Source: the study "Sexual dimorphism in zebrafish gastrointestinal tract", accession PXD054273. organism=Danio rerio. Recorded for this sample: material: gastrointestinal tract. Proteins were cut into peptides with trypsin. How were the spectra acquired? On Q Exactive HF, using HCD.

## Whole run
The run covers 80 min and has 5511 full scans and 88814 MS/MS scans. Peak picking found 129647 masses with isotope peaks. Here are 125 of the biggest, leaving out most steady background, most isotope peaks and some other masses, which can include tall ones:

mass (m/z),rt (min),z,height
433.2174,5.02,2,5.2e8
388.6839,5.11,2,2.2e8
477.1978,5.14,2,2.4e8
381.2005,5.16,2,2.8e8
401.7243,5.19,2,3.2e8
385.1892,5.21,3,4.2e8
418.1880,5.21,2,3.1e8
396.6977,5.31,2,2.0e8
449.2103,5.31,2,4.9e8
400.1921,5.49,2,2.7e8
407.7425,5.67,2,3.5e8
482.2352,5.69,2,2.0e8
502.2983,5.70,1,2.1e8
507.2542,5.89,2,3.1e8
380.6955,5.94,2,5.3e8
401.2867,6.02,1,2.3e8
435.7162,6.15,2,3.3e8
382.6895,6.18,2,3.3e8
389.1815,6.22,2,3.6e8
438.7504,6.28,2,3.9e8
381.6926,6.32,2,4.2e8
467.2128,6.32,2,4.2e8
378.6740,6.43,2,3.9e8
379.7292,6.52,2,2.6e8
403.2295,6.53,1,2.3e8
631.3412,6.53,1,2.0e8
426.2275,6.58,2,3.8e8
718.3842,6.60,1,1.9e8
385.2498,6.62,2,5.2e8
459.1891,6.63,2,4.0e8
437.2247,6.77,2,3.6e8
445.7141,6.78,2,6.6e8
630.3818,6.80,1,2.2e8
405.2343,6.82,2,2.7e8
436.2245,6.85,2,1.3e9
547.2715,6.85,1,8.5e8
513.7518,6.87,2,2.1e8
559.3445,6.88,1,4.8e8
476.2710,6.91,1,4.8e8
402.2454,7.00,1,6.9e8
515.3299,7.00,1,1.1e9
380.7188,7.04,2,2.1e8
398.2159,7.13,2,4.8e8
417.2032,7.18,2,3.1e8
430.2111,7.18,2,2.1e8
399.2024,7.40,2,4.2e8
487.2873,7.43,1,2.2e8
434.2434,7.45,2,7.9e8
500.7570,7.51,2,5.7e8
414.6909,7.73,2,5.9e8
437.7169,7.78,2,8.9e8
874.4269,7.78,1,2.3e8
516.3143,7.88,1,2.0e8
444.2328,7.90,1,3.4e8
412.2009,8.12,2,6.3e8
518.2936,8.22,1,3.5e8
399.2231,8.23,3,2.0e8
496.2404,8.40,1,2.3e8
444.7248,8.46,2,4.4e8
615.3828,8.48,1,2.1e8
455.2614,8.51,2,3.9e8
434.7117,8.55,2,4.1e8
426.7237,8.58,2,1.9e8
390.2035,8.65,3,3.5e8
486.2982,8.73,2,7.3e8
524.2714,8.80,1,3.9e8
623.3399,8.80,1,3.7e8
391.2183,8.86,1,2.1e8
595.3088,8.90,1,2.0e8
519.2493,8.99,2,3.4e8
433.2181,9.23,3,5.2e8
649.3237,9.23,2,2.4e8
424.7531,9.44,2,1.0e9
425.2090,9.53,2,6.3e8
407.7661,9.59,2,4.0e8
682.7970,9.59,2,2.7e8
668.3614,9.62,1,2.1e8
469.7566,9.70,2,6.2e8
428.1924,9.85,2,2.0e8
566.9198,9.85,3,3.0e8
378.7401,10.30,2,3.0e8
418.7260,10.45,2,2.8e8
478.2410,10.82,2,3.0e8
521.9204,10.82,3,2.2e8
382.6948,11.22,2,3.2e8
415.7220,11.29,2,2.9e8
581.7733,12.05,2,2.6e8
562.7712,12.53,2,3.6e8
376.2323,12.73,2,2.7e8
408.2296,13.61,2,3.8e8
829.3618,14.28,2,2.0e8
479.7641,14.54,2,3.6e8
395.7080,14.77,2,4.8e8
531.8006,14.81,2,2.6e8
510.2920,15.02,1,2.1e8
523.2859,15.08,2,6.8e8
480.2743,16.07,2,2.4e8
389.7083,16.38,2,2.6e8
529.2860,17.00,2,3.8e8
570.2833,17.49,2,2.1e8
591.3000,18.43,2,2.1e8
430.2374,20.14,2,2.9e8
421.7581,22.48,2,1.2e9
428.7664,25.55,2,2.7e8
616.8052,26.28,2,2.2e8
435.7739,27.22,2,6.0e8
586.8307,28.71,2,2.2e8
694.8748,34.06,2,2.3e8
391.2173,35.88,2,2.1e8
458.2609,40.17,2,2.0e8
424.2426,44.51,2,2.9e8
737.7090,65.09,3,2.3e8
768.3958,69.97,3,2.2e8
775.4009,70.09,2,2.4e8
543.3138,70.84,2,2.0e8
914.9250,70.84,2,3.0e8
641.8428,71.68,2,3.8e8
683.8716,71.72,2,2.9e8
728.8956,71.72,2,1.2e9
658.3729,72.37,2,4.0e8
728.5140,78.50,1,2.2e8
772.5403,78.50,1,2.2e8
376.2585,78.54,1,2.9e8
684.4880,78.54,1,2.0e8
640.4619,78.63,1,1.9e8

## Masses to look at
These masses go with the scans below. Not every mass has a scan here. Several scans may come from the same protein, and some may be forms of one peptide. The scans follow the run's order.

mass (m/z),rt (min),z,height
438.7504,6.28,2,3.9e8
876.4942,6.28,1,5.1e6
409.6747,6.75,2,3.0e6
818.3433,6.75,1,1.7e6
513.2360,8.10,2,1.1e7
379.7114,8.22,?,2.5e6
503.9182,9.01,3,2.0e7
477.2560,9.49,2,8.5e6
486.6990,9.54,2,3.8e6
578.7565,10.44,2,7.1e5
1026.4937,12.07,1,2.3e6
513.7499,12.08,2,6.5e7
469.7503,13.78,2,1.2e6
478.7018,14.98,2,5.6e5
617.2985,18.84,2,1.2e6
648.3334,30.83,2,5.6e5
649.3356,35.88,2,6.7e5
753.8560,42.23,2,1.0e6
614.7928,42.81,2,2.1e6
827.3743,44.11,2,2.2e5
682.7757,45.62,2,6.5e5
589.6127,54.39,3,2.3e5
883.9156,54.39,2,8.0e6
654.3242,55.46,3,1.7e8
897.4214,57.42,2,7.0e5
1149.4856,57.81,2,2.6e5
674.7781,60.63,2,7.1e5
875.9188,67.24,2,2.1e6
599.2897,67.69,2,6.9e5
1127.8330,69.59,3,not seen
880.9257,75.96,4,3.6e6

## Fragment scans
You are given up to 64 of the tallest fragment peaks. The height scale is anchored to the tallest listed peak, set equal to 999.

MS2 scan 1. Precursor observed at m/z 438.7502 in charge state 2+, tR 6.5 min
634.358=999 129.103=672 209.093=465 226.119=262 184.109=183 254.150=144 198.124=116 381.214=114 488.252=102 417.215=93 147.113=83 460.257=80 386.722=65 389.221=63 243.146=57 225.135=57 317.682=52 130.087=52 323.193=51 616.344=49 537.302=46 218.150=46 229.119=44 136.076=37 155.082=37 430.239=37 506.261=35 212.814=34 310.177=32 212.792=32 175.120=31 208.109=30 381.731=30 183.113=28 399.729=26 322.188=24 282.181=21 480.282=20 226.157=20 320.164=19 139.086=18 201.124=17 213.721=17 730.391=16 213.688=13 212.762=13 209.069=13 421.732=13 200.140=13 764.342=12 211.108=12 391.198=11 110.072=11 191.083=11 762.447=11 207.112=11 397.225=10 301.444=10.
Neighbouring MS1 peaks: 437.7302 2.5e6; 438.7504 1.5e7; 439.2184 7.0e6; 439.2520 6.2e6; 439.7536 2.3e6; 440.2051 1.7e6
Putative IDs:
#1 NKPGVYAK, probability 0.99
Source protein: trypsin (prss1, Q561Z7)
Labelled peaks:
y6+	634.36
y1-H2O+	129.10
b2-NH3+	226.12
internal PGV	254.15
y3+	381.21
internal PGVYA	488.25
internal PGVY	417.22
y1+	147.11
b2+	243.15
b2-H2O+	225.14
y6++	317.68
y1-NH3+	130.09
y5+	537.30
y2+	218.15
Y immonium	136.08
internal PG	155.08
precursor-NH3++	430.24
y7++	381.73
b3-H2O+	322.19
y4+	480.28
internal KP	226.16
internal GVY	320.16
y2-NH3+	201.12
b7+	730.39
y2-H2O+	200.14
internal GVYA	391.20
y7+	762.45
b4+	397.23

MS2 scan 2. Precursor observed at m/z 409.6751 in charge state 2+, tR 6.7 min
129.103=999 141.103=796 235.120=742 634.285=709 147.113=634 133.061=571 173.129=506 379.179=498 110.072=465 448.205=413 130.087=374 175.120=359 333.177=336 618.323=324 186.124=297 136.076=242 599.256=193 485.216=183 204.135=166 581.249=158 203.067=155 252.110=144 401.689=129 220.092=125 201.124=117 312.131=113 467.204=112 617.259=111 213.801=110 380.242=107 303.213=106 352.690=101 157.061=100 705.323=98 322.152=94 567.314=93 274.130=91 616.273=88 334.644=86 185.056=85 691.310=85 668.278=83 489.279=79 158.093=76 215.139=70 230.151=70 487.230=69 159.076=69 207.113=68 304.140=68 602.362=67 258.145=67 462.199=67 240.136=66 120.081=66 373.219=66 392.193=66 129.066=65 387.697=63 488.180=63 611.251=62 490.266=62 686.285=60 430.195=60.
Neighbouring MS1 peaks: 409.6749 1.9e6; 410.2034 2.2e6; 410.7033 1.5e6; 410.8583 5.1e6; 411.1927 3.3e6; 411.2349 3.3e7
Putative IDs:
#1 HPSYNSN, probability 0.95
Source protein: trypsin (prss1, Q561Z7)
Labelled peaks:
b2+	235.12
y1+	133.06
H immonium	110.07
Y immonium	136.08
b5+	599.26
b4+	485.22
b5-H2O+	581.25
y2-NH3+	203.07
y2+	220.09
b4-H2O+	467.20
b3+	322.15
b6-H2O++	334.64
b6-H2O+	668.28
b3-H2O+	304.14
internal PSYN	462.20
b6+	686.29

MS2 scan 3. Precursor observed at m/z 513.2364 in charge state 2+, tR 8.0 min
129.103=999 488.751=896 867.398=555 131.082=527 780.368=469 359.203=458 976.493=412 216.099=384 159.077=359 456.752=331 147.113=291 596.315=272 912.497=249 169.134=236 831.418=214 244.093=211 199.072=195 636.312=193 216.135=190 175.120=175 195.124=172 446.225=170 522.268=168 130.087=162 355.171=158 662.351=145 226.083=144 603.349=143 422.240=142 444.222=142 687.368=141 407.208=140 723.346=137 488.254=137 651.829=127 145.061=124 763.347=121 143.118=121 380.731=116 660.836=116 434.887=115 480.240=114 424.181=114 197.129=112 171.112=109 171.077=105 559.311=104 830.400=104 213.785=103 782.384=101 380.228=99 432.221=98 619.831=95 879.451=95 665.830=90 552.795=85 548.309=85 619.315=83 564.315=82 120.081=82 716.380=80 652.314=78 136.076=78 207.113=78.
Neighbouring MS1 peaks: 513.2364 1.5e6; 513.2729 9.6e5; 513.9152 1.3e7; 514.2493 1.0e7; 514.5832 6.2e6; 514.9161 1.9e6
Putative IDs:
#1 SASGSNYPSR, probability 0.99
Source protein: trypsin (prss1, Q561Z7)
Labelled peaks:
y8+	867.40
a2+	131.08
y7+	780.37
y3+	359.20
internal ASG	216.10
b2+	159.08
y5+	636.31
y1+	175.12
y4+	522.27
y6+	723.35
y7-NH3+	763.35
Y immonium	136.08

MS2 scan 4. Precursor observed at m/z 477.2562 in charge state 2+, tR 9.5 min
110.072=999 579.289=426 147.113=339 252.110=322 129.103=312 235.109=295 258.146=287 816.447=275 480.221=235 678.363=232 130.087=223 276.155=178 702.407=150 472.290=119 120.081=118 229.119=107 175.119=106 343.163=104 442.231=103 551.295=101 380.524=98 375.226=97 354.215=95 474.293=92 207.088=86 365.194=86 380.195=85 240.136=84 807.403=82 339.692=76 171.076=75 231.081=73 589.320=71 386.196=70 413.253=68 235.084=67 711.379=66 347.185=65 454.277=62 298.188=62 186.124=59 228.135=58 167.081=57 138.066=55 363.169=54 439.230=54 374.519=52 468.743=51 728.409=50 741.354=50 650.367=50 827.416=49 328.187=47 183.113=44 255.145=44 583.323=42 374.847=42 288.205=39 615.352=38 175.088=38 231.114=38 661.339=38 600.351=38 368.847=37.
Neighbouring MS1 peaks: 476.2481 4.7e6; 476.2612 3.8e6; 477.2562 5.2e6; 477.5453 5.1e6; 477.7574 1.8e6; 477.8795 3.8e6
Putative IDs:
#1 HNIDVVEK, probability 0.99
Source protein: a variant or close relative of trypsin (prss1, Q561Z7)
Labelled peaks:
H immonium	110.07
b5+	579.29
y1+	147.11
b2+	252.11
y1-H2O+	129.10
y2-H2O+	258.15
y7+	816.45
b4+	480.22
b6+	678.36
y1-NH3+	130.09
y2+	276.16
y6+	702.41
internal ID	229.12
internal NID	343.16
internal NIDV	442.23
a5+	551.30
y3+	375.23
y4+	474.29
b3+	365.19
b7+	807.40
y5+	589.32
b2-NH3+	235.08
b3-H2O+	347.19
internal NI	228.14
precursor-NH3++	468.74
a6+	650.37
internal IDV	328.19

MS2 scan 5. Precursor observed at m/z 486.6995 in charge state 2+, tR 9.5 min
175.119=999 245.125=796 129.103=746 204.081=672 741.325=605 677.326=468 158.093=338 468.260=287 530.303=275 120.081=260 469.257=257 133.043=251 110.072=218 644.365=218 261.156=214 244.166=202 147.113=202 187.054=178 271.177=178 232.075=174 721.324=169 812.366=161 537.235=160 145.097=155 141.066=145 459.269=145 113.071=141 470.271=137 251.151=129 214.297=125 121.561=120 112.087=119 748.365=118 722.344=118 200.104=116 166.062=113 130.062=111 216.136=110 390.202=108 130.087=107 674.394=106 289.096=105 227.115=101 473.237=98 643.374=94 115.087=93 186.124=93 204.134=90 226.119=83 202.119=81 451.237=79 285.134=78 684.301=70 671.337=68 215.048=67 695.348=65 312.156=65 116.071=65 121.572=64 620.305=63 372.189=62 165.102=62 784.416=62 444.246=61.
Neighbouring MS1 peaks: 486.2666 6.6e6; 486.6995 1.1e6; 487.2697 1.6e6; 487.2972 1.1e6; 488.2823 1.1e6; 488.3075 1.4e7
Putative IDs:
#1 C[Carbamidomethyl]AGFM[Oxidation]EGGK, probability 0.99
Source protein: trypsin (prss1, Q561Z7)
Labelled peaks:
y1-H2O+	129.10
a2+	204.08
y7+	741.33
y7-CH4SO+	677.33
F immonium	120.08
a1+	133.04
y3+	261.16
y1+	147.11
b2+	232.08
y8+	812.37
y5+	537.24
y8-CH4SO+	748.37
y4+	390.20
y1-NH3+	130.09
b3+	289.10
y5-CH4SO+	473.24
y2-H2O+	186.12
y2+	204.13
y6+	684.30
y6-CH4SO+	620.31
y4-H2O+	372.19

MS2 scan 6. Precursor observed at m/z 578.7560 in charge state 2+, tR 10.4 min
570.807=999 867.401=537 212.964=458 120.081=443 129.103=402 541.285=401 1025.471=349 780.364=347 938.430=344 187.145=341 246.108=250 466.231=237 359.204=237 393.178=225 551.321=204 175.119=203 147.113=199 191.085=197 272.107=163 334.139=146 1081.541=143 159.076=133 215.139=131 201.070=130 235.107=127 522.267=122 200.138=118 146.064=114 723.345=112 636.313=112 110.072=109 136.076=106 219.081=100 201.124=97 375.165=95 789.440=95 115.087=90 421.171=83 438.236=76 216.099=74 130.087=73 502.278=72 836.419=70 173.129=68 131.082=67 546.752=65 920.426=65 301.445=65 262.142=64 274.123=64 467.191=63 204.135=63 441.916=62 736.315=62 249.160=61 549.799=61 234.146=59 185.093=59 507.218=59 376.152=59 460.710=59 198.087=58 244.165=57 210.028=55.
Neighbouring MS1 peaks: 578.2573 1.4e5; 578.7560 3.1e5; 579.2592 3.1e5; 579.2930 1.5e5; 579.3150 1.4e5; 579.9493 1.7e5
Relative to scan 3, the neutral mass is about 131.04 Da heavier. The peaks in common include that scan's y1+, y3+, y4+, y5+, y6+, y7+ and y8+.
Putative IDs:
#1 MSASGSNYPSR, probability 0.99
Source protein: trypsin (prss1, Q561Z7)
Labelled peaks:
y8+	867.40
y10+	1025.47
y7+	780.36
y9+	938.43
internal SAS	246.11
y3+	359.20
y1+	175.12
a2+	191.09
b3-H2O+	272.11
b2-H2O+	201.07
y4+	522.27
y6+	723.35
y5+	636.31
Y immonium	136.08
b2+	219.08
internal NYP	375.17
internal ASG	216.10
y9-H2O+	920.43
y9-H2O++	460.71
internal ASG-H2O	198.09

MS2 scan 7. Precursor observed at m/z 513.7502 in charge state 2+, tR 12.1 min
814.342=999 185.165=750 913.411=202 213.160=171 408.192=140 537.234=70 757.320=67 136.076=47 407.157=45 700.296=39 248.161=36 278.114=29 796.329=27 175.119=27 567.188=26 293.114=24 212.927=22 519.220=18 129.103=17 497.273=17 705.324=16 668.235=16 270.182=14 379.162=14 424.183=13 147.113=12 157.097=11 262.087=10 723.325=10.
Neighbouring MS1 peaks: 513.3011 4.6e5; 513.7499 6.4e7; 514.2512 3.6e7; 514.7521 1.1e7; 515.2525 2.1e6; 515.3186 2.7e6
Putative IDs:
#1 IVGGYEC[Carbamidomethyl]TK, probability 0.99
Source protein: trypsin (prss1, Q561Z7)
Labelled peaks:
y7+	814.34
a2+	185.17
y8+	913.41
b2+	213.16
y3+	408.19
y4+	537.23
y6+	757.32
Y immonium	136.08
internal GGYE	407.16
y5+	700.30
y2+	248.16
internal GGY	278.11
y7-H2O+	796.33
internal YE	293.11
y4-H2O+	519.22
y1-H2O+	129.10
b3+	270.18
y6++	379.16
y1+	147.11
internal VG	157.10
internal C[Carbamidomethyl]T	262.09

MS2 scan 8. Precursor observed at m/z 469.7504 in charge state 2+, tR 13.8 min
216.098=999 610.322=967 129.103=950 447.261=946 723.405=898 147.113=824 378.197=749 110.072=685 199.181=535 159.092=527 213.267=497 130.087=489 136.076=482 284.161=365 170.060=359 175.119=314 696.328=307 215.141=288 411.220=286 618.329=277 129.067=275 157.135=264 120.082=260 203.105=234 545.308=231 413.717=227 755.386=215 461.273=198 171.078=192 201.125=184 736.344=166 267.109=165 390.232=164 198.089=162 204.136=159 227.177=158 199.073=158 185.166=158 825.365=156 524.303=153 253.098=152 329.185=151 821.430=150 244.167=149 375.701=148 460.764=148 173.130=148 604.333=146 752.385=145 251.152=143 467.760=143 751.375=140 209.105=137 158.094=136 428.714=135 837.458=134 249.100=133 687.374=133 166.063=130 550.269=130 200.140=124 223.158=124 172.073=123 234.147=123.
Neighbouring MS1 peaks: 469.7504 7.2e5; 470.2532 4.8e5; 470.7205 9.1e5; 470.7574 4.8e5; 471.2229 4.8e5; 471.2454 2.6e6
Putative IDs:
#1 TNLYGSGVK, probability 0.99
Source protein: N-sulfoglucosamine sulfohydrolase (sulfamidase) (sgsh, B0V3V9)
Labelled peaks:
b2+	216.10
y6+	610.32
y1-H2O+	129.10
y5+	447.26
y7+	723.41
y1+	147.11
y1-NH3+	130.09
Y immonium	136.08
y4+	390.23
b2-H2O+	198.09
b2-NH3+	199.07
b3+	329.19
y8+	837.46

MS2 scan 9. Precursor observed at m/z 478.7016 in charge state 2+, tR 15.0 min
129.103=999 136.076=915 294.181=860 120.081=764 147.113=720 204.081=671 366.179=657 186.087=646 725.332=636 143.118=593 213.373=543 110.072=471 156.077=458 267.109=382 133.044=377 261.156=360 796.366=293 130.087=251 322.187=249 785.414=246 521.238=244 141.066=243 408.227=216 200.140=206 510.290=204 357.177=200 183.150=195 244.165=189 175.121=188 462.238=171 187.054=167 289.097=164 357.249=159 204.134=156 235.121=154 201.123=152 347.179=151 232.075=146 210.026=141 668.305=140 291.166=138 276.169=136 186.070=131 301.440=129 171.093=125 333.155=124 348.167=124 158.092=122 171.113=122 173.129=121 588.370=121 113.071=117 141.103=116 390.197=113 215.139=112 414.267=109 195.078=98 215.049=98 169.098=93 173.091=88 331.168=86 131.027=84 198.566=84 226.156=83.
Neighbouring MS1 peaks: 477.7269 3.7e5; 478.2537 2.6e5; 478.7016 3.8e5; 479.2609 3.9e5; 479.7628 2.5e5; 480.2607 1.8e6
Relative to scan 5, this peptide measures about 16.00 Da lighter. The peaks in common include that scan's b2+, b3+, y1+, y2+, y3+ and y4+. Moved by the same mass: that scan's y5+ to 521.24, y6+ to 668.31, y7+ to 725.33, y8+ to 796.37.
Putative IDs:
#1 C[Carbamidomethyl]AGFMEGGK, probability 0.99
Source protein: trypsin (prss1, Q561Z7)
Labelled peaks:
y1-H2O+	129.10
F immonium	120.08
y1+	147.11
a2+	204.08
y7+	725.33
a1+	133.04
y3+	261.16
y8+	796.37
y1-NH3+	130.09
y5+	521.24
b3+	289.10
y2+	204.13
b2+	232.08
y6+	668.31
y4+	390.20

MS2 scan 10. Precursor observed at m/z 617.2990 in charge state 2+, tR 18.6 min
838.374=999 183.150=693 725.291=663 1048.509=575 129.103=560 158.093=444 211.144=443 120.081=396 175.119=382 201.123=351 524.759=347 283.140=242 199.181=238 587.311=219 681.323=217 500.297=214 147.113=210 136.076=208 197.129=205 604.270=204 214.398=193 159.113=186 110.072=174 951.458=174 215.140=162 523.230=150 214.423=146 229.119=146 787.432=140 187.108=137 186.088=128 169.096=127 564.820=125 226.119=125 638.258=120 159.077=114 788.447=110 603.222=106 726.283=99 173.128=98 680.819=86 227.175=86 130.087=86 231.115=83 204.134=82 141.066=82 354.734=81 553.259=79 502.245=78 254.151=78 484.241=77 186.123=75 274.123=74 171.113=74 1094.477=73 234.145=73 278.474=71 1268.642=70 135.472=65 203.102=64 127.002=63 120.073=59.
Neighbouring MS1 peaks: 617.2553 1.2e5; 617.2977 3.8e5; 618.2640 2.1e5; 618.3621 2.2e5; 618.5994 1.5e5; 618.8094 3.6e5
Putative IDs:
#1 NAPILSDSTC[Carbamidomethyl]R, probability 0.99
Source protein: trypsin (prss1, Q561Z7)
Labelled peaks:
y7+	838.37
y6+	725.29
y9+	1048.51
a2+	158.09
y1+	175.12
y9++	524.76
b3+	283.14
y8+	951.46
y4+	523.23
b2+	186.09
y5+	638.26

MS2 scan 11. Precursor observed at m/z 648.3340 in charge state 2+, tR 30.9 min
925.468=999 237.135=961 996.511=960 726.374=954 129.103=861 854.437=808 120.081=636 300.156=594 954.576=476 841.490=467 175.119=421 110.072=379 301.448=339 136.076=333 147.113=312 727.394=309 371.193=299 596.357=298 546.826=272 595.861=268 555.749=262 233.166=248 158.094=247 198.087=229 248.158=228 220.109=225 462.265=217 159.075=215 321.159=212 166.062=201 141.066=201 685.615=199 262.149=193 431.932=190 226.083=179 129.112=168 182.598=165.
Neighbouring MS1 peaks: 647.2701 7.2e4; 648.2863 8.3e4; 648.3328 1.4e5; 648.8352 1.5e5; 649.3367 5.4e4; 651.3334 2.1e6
Putative IDs:
#1 ADIAAQYTTVSR, probability 0.99
Source protein: N-sulfoglucosamine sulfohydrolase (sulfamidase) (sgsh, B0V3V9)
Labelled peaks:
y8+	925.47
y9+	996.51
y6+	726.37
y7+	854.44
b3+	300.16
y1+	175.12
Y immonium	136.08
b4+	371.19
y1-NH3+	158.09
y4+	462.27
a2+	159.08
y2+	262.15
R immonium	129.11

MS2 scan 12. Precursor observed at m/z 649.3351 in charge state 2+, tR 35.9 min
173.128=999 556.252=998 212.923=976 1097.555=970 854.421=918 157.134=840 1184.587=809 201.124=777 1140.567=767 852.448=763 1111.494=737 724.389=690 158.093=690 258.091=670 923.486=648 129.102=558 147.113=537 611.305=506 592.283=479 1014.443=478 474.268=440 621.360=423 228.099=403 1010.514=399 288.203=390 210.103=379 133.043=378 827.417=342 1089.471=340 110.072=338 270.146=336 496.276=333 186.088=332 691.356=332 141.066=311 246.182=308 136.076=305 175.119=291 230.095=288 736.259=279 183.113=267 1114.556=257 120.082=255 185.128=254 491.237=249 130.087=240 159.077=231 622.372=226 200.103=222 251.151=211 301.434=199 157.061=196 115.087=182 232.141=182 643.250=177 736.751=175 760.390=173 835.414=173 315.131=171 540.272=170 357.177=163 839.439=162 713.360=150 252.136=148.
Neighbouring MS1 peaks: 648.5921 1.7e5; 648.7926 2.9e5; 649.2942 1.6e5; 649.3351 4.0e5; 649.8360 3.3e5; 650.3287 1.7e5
Putative IDs:
#1 LSSSAQIN[Deamidated]SYVK, probability 0.99
Source protein: trypsin (prss1, Q561Z7)
Labelled peaks:
a2+	173.13
y10+	1097.56
y11+	1184.59
b2+	201.12
y7+	852.45
y6+	724.39
y8+	923.49
y1-H2O+	129.10
y1+	147.11
y5+	611.31
y9+	1010.51
b3-H2O+	270.15
y4+	496.28
y2+	246.18
Y immonium	136.08
b2-H2O+	183.11
y1-NH3+	130.09
y7-NH3+	835.41
y10-H2O++	540.27
b4-H2O+	357.18

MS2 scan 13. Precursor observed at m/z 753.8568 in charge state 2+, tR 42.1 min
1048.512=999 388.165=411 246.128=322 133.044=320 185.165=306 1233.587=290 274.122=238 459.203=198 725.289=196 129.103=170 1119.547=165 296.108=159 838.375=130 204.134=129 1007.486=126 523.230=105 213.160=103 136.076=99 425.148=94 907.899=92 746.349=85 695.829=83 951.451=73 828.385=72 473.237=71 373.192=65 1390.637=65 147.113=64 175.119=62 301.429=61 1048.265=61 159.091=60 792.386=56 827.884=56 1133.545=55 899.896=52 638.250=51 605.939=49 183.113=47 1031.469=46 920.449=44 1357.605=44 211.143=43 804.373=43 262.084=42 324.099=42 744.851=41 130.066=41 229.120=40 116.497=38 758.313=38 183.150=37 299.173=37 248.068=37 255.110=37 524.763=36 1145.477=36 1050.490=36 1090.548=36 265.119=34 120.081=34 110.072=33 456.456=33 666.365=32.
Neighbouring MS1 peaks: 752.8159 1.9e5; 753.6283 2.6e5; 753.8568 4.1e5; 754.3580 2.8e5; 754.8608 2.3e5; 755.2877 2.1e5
Compared with scan 10, the neutral mass is about 273.12 Da heavier. Shared peaks include that scan's y1+, y4+, y5+, y6+, y7+, y8+, y9+ and y9++. Shifted by that mass: scan 10's b2+ to 459.20 (b4+ here).
Putative IDs:
#1 C[Carbamidomethyl]LNAPILSDSTC[Carbamidomethyl]R, probability 0.99
Source protein: trypsin (prss1, Q561Z7)
Labelled peaks:
y9+	1048.51
b3+	388.17
a2+	246.13
a1+	133.04
y11+	1233.59
b2+	274.12
b4+	459.20
y6+	725.29
y10+	1119.55
y7+	838.38
y4+	523.23
y8+	951.45
y1+	175.12
y5+	638.25
internal PI	211.14
internal TC[Carbamidomethyl]	262.08
precursor-H2O++	744.85
internal PI-CO	183.15
internal LNA	299.17
y9++	524.76

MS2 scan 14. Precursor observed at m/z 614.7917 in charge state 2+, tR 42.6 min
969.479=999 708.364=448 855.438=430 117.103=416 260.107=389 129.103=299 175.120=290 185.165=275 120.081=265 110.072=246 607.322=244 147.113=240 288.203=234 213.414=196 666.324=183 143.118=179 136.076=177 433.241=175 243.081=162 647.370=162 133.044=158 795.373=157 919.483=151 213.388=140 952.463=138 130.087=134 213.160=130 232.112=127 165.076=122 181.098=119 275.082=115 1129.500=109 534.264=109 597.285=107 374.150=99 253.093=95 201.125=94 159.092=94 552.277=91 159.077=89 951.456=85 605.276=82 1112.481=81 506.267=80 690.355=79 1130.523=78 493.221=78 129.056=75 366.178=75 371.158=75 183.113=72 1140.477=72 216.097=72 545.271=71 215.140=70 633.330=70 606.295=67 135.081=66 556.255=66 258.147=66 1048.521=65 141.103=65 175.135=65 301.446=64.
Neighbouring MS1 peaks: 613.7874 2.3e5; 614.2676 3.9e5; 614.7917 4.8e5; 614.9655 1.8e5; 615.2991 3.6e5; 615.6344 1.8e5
Putative IDs:
#1 VC[Carbamidomethyl]NFTTW[Dioxidation]IR, probability 0.90
Source protein: trypsin (prss1, Q561Z7)
Labelled peaks:
y7+	969.48
y5+	708.36
y6+	855.44
b2+	260.11
y1+	175.12
F immonium	120.08
y4+	607.32
y2+	288.20
C(cam) immonium	133.04
y7-NH3+	952.46
a2+	232.11
internal C[Carbamidomethyl]N	275.08
y8+	1129.50
b3+	374.15
W immonium	159.09
y8-NH3+	1112.48
y3+	506.27
y5-H2O+	690.36
y8-H2O++	556.26

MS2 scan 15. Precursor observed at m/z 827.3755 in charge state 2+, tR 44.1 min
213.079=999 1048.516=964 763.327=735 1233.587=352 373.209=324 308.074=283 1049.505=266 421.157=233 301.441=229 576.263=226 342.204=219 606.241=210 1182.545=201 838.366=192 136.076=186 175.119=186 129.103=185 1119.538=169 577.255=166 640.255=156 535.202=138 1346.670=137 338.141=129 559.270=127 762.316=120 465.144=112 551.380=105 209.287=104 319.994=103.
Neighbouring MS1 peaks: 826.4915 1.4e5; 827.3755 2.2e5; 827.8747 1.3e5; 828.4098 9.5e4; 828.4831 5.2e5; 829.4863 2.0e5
Against scan 13, this peptide measures about 147.04 Da heavier. The peaks in common include scan 13's y1+, y7+, y9+, y10+ and y11+. Moved by the same mass: scan 13's b2+ to 421.16 (b3+ here), b3+ to 535.20 (b4+ here), b4+ to 606.24 (b5+ here).
Putative IDs:
#1 M[Oxidation]C[Carbamidomethyl]LNAPILSDSTC[Carbamidomethyl]R, probability 0.90
Source protein: trypsin (prss1, Q561Z7)
Labelled peaks:
y9+	1048.52
y11+	1233.59
b2+	308.07
b3+	421.16
b5+	606.24
y7+	838.37
y1+	175.12
y10+	1119.54
b4+	535.20
y12+	1346.67

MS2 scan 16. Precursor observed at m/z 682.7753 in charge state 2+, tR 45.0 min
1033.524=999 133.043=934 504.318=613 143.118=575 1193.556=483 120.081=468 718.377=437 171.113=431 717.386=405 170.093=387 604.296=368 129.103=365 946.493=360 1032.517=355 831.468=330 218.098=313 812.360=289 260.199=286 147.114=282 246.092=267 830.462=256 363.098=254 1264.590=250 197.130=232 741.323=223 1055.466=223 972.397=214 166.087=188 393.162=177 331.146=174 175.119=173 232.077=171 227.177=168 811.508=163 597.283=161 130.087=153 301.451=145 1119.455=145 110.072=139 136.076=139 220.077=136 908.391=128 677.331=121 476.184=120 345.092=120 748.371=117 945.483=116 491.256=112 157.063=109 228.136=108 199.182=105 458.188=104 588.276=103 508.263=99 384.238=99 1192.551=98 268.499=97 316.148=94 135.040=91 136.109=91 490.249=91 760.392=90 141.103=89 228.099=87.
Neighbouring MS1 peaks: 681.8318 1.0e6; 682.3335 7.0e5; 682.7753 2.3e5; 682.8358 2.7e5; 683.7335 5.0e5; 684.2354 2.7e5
Relative to scan 5, the neutral mass is about 392.15 Da heavier. Recurring here: that scan's y1+, y7+ and y8+.
Putative IDs:
#1 NMFC[Carbamidomethyl]AGFM[Oxidation]EGGK, probability 0.90
Source protein: trypsin (prss1, Q561Z7)
Labelled peaks:
C(cam) immonium	133.04
F immonium	120.08
y1-H2O+	129.10
a2+	218.10
y8+	812.36
y1+	147.11
b2+	246.09
y7+	741.32
y10-CH4SO+	1055.47
y9+	972.40
b3+	393.16
y1-NH3+	130.09
y10+	1119.46
y7-CH4SO+	677.33
y8-CH4SO+	748.37
Probably co-isolated: VAC[Carbamidomethyl]SDLLNDDLK, 2+, precursor 681.83. Ions: b2+ 171.11, y2+ 260.20, b3+ 331.15, y5+ 604.30, y6+ 717.39, y7+ 830.46, y10+ 1192.55

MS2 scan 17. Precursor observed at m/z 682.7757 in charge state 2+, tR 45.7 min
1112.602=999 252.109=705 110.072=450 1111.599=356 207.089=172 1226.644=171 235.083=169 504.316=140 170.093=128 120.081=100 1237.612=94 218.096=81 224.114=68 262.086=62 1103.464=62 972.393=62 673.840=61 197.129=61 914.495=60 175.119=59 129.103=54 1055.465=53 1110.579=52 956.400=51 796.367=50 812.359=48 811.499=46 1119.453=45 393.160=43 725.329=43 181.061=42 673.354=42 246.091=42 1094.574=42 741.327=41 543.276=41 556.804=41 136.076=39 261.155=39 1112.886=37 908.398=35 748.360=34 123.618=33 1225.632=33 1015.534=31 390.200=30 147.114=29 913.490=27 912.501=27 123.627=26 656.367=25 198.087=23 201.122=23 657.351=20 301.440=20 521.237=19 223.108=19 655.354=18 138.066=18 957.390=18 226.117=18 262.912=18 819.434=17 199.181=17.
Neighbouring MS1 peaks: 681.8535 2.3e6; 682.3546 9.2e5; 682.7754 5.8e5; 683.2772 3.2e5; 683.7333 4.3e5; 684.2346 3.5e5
The same precursor as scan 16. Shared peaks include scan 16's b2+, b3+, y1+, y7+, y8+, y9+ and y10+.
Putative IDs:
#1 NMFC[Carbamidomethyl]AGFM[Oxidation]EGGK, probability 0.85
Source protein: trypsin (prss1, Q561Z7)
Labelled peaks:
F immonium	120.08
a2+	218.10
y9+	972.39
y1-H2O+	129.10
y10-CH4SO+	1055.47
y8+	812.36
y10+	1119.45
b3+	393.16
b2+	246.09
y7+	741.33
y3+	261.16
y9-CH4SO+	908.40
y8-CH4SO+	748.36
y4+	390.20
y1+	147.11

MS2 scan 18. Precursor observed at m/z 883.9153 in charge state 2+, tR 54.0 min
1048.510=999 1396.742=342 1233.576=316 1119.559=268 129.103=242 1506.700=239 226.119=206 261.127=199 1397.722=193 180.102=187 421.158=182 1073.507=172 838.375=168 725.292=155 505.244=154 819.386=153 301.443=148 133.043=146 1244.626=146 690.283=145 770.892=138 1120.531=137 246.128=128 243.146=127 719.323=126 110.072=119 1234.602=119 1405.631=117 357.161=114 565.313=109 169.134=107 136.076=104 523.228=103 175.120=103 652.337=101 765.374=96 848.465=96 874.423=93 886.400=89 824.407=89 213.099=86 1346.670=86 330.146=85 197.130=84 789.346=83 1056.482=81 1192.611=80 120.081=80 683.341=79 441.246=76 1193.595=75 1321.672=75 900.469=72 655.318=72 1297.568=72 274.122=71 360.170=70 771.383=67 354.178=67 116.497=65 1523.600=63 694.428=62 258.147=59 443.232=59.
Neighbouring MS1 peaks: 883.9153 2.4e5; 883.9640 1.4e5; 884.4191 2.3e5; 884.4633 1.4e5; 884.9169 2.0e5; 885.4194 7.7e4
Compared with scan 15, the neutral mass is about 113.08 Da heavier. Recurring here: that scan's y1+, y7+, y9+, y10+, y11+ and y12+. Shifted by that mass: scan 15's b2+ to 421.16 (b3+ here), b5+ to 719.32 (b6+ here).
Putative IDs:
#1 LM[Oxidation]C[Carbamidomethyl]LNAPILSDSTC[Carbamidomethyl]R, probability 0.99
Source protein: trypsin (prss1, Q561Z7)
Labelled peaks:
y9+	1048.51
y11+	1233.58
y10+	1119.56
y13+	1506.70
b2+	261.13
b3+	421.16
y7+	838.38
y6+	725.29
C(cam) immonium	133.04
b6+	719.32
b3-CH4SO+	357.16
y4+	523.23
y1+	175.12
y12+	1346.67
b2-CH4SO+	197.13

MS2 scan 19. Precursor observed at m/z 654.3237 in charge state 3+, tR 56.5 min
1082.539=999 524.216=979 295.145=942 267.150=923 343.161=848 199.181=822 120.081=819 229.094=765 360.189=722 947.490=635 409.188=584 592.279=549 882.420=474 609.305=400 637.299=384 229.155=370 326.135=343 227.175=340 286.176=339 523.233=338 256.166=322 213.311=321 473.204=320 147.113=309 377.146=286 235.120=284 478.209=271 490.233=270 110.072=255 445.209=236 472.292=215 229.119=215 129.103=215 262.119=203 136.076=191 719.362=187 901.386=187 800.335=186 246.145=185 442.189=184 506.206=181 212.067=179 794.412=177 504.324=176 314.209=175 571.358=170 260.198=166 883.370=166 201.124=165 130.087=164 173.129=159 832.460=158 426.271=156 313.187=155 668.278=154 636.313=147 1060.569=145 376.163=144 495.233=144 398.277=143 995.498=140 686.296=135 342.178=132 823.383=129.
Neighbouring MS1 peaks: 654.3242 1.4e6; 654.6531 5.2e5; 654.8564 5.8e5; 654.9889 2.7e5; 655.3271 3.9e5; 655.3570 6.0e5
Putative IDs:
#1 HPSYNSNTLDNDVMLIK, probability 0.90
Source protein: trypsin (prss1, Q561Z7)
Labelled peaks:
y8+	947.49
y1+	147.11
b2+	235.12
H immonium	110.07
y1-H2O+	129.10
Y immonium	136.08
b8+	901.39
b7+	800.34
b8-H2O++	442.19
y4+	504.32
y2+	260.20
b8-H2O+	883.37
y1-NH3+	130.09
y7+	832.46
b6-H2O+	668.28
y9+	1060.57
b6+	686.30
Probably co-isolated: LISLYEDAGISK, 2+, precursor 654.86. Ions: b2+ 227.18, b3+ 314.21, y7+ 719.36, y8+ 882.42, y10+ 1082.54

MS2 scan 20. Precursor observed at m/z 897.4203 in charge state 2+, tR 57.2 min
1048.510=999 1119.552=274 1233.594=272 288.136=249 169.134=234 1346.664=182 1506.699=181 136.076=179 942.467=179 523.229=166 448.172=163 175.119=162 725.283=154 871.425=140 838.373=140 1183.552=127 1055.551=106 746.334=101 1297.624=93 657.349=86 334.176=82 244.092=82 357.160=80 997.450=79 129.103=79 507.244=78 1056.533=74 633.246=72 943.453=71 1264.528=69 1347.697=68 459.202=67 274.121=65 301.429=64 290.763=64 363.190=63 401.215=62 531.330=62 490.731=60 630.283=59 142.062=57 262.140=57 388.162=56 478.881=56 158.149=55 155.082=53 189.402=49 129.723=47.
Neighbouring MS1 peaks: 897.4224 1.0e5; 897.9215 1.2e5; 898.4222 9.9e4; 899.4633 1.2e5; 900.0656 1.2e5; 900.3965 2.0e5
Compared with scan 18, the neutral mass is about 27.01 Da heavier. The peaks in common include scan 18's y4+, y6+, y7+, y9+, y10+, y11+, y12+ and y13+. Moved by the same mass: that scan's b2+ to 288.14, b3+ to 448.17, b6+ to 746.33.
Putative IDs:
#1 [Carbamyl]-LMC[Carbamidomethyl]LNAPILSDSTC[Carbamidomethyl]R, probability 0.80
Source protein: trypsin (prss1, Q561Z7), if the peptide is right
Labelled peaks:
y9+	1048.51
y10+	1119.55
y11+	1233.59
b2+	288.14
y12+	1346.66
y13+	1506.70
y4+	523.23
b3+	448.17
y1+	175.12
y6+	725.28
y7+	838.37
b6+	746.33
a1+	129.10
internal C[Carbamidomethyl]LNA	459.20
internal C[Carbamidomethyl]L	274.12

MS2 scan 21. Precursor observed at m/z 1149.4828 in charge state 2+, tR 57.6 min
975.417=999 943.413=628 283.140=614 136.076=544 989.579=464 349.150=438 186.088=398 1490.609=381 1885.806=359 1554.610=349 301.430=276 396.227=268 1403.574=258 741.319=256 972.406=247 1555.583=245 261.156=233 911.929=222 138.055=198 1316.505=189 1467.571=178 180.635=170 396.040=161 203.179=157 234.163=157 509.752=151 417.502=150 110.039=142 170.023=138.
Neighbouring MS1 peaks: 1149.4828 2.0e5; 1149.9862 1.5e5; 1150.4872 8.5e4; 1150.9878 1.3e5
Relative to scan 17, this peptide measures about 933.41 Da heavier. Recurring here: scan 17's y3+, y7+ and y9+.
Putative IDs:
#1 NAYPGQISSNM[Oxidation]FC[Carbamidomethyl]AGFM[Oxidation]EGGK, probability 0.90
Source protein: trypsin (prss1, Q561Z7)
Labelled peaks:
y18++	975.42
y18-CH4SO++	943.41
internal PGQ	283.14
Y immonium	136.08
b3+	349.15
b2+	186.09
y14-CH4SO+	1490.61
y14+	1554.61
internal PGQI	396.23
y13-CH4SO+	1403.57
y7+	741.32
y9+	972.41
y3+	261.16
y13+	1467.57

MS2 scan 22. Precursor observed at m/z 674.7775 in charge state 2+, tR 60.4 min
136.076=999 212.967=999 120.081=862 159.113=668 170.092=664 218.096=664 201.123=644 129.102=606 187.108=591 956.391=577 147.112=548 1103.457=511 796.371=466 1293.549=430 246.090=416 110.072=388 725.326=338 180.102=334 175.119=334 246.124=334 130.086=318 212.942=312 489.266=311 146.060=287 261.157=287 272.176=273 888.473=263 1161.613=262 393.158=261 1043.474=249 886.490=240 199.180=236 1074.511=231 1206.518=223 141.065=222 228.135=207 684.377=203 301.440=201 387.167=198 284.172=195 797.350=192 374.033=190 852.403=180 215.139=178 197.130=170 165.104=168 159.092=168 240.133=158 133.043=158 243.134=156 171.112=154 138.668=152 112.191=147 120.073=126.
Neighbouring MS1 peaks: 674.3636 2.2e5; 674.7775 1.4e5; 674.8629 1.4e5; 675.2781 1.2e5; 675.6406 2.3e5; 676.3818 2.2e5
Relative to scan 16, this peptide measures about 16.00 Da lighter. The peaks in common include scan 16's b2+, b3+ and y1+. Moved by the same mass: scan 16's y7+ to 725.33, y8+ to 796.37, y9+ to 956.39, y10+ to 1103.46.
Putative IDs:
#1 NMFC[Carbamidomethyl]AGFMEGGK, probability 0.99
Source protein: trypsin (prss1, Q561Z7)
Labelled peaks:
F immonium	120.08
a2+	218.10
y1-H2O+	129.10
y2-NH3+	187.11
y9+	956.39
y1+	147.11
y10+	1103.46
y8+	796.37
b2+	246.09
y7+	725.33
y1-NH3+	130.09
y3+	261.16
b3+	393.16
C(cam) immonium	133.04

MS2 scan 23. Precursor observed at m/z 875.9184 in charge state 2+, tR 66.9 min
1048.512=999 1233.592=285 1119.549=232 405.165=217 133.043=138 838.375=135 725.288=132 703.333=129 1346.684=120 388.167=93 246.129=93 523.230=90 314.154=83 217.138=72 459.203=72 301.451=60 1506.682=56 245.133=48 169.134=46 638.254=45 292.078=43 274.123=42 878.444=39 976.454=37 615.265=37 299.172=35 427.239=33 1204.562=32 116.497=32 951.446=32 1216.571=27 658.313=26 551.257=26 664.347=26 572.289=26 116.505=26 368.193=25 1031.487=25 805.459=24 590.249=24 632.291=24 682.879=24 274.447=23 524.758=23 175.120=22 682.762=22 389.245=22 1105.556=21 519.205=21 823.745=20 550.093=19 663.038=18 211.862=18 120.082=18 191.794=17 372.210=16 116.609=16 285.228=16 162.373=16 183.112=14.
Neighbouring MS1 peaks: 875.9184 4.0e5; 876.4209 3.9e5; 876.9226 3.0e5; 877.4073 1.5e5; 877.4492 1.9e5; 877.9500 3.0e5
Against scan 18, this peptide measures about 15.99 Da lighter. Shared peaks include scan 18's y1+, y4+, y6+, y7+, y9+, y10+, y11+ and y12+. Moved by the same mass: that scan's b2+ to 245.13, b3+ to 405.17, b6+ to 703.33.
Putative IDs:
#1 LMC[Carbamidomethyl]LNAPILSDSTC[Carbamidomethyl]R, probability 0.99
Source protein: trypsin (prss1, Q561Z7)
Labelled peaks:
y9+	1048.51
y11+	1233.59
y10+	1119.55
b3+	405.17
C(cam) immonium	133.04
y7+	838.38
y6+	725.29
b6+	703.33
y12+	1346.68
internal C[Carbamidomethyl]LN	388.17
internal C[Carbamidomethyl]L-CO	246.13
y4+	523.23
a2+	217.14
internal C[Carbamidomethyl]LNA	459.20
b2+	245.13
y5+	638.25
internal MC[Carbamidomethyl]	292.08
internal C[Carbamidomethyl]L	274.12
b5-NH3+	615.27
internal LNA	299.17
y8+	951.45
y11-NH3+	1216.57
y9-NH3+	1031.49
b5+	632.29
y9++	524.76
y1+	175.12
internal MC[Carbamidomethyl]LN	519.21

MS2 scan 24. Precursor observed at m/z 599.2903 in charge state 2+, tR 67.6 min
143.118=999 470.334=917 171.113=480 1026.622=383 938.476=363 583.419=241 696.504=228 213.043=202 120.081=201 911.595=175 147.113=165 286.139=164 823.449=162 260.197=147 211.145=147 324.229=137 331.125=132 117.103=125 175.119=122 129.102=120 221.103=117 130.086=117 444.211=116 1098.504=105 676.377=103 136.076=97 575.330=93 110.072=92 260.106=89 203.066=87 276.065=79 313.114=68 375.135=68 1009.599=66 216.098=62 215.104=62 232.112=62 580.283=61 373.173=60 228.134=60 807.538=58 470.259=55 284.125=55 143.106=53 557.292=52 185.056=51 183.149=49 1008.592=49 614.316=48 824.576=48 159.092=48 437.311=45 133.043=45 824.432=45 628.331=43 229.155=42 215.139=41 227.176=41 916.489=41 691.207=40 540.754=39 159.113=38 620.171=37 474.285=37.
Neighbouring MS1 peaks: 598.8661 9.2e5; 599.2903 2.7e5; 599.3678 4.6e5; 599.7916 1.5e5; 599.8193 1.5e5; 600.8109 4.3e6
Against scan 14, this peptide measures about 31.00 Da lighter. The peaks in common include that scan's b2+ and y1+. Moved by the same mass: scan 14's y7+ to 938.48, y8+ to 1098.50.
Putative IDs:
#1 VC[Carbamidomethyl]N[Deamidated]FTTWIR, probability 0.99
Source protein: trypsin (prss1, Q561Z7)
Labelled peaks:
y7+	938.48
F immonium	120.08
y6+	823.45
y1+	175.12
y8+	1098.50
y5+	676.38
y4+	575.33
b2+	260.11
b3+	375.14
a2+	232.11
W immonium	159.09
C(cam) immonium	133.04
y8-H2O++	540.75
y3+	474.29

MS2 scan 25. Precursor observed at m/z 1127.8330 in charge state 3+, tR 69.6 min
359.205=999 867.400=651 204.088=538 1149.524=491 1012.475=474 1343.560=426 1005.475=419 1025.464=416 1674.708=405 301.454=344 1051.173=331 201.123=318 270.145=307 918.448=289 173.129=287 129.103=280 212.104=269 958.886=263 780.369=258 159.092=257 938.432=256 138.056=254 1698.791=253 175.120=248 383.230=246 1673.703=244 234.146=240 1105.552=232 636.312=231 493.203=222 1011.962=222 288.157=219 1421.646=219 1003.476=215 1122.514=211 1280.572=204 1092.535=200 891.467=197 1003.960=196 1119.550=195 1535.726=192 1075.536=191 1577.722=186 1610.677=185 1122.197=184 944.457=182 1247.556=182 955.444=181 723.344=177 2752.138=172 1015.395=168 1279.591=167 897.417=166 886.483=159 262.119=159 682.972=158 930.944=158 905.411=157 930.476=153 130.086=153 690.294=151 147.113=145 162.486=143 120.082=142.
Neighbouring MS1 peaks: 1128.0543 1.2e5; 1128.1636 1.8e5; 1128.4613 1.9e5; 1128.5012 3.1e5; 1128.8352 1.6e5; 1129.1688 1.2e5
Against scan 6, this peptide measures about 2224.98 Da heavier. Recurring here: scan 6's y1+, y3+, y5+, y6+, y7+, y8+, y9+ and y10+.
Putative IDs:
#1 TVSLPSSC[Carbamidomethyl]ASSGTSC[Carbamidomethyl]LISGWGNM[Oxidation]SASGSNYPSR, probability 0.90
Source protein: trypsin (prss1, Q561Z7)
Labelled peaks:
y3+	359.21
y8+	867.40
y13+	1343.56
y10+	1025.46
y16+ M+1	1674.71
b2+	201.12
b3-H2O+	270.15
a2+	173.13
y7+	780.37
W immonium	159.09
y9+	938.43
y1+	175.12
b4-H2O+	383.23
y16+	1673.70
y5+	636.31
b3+	288.16
y6+	723.34

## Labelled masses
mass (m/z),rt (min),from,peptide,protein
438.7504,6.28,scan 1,NKPGVYAK,prss1
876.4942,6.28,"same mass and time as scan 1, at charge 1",NKPGVYAK,prss1
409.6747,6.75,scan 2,HPSYNSN,prss1
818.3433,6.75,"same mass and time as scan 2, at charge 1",HPSYNSN,prss1
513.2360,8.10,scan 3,SASGSNYPSR,prss1
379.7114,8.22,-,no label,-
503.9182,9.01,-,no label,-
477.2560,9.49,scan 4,HNIDVVEK,a variant or close relative of prss1
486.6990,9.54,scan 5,C[Carbamidomethyl]AGFM[Oxidation]EGGK,prss1
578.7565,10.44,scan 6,MSASGSNYPSR,prss1
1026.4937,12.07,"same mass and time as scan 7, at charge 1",IVGGYEC[Carbamidomethyl]TK,prss1
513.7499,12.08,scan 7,IVGGYEC[Carbamidomethyl]TK,prss1
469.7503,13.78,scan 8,TNLYGSGVK,sgsh
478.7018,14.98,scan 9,C[Carbamidomethyl]AGFMEGGK,prss1
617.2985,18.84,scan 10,NAPILSDSTC[Carbamidomethyl]R,prss1
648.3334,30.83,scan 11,ADIAAQYTTVSR,sgsh
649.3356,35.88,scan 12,LSSSAQIN[Deamidated]SYVK,prss1
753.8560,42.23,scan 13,C[Carbamidomethyl]LNAPILSDSTC[Carbamidomethyl]R,prss1
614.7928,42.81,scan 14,VC[Carbamidomethyl]NFTTW[Dioxidation]IR,prss1
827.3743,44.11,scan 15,M[Oxidation]C[Carbamidomethyl]LNAPILSDSTC[Carbamidomethyl]R,prss1
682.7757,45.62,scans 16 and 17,NMFC[Carbamidomethyl]AGFM[Oxidation]EGGK,prss1
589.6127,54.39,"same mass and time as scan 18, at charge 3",LM[Oxidation]C[Carbamidomethyl]LNAPILSDSTC[Carbamidomethyl]R,prss1
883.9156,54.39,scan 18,LM[Oxidation]C[Carbamidomethyl]LNAPILSDSTC[Carbamidomethyl]R,prss1
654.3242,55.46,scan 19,HPSYNSNTLDNDVMLIK,prss1
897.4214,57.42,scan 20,[Carbamyl]-LMC[Carbamidomethyl]LNAPILSDSTC[Carbamidomethyl]R (uncertain),"prss1, if the peptide is right"
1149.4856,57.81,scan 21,NAYPGQISSNM[Oxidation]FC[Carbamidomethyl]AGFM[Oxidation]EGGK,prss1
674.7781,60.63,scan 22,NMFC[Carbamidomethyl]AGFMEGGK,prss1
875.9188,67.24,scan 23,LMC[Carbamidomethyl]LNAPILSDSTC[Carbamidomethyl]R,prss1
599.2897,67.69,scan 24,VC[Carbamidomethyl]N[Deamidated]FTTWIR,prss1
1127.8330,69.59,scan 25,TVSLPSSC[Carbamidomethyl]ASSGTSC[Carbamidomethyl]LISGWGNM[Oxidation]SASGSNYPSR,prss1
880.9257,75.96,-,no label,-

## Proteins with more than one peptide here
- Scans 1, 2, 3, 4, 5, 6, 7, 9, 10, 12, 13, 14, 15, 16, 17, 18, 19, 21, 22, 23, 24 and 25: 17 peptides of trypsin (prss1, Q561Z7) or of its close relatives. Scan 20 may belong here too.
- Scans 8 and 11: 2 peptides of N-sulfoglucosamine sulfohydrolase (sulfamidase) (sgsh, B0V3V9). These scans cover residues 243-254 and 292-300 of its 511 residues.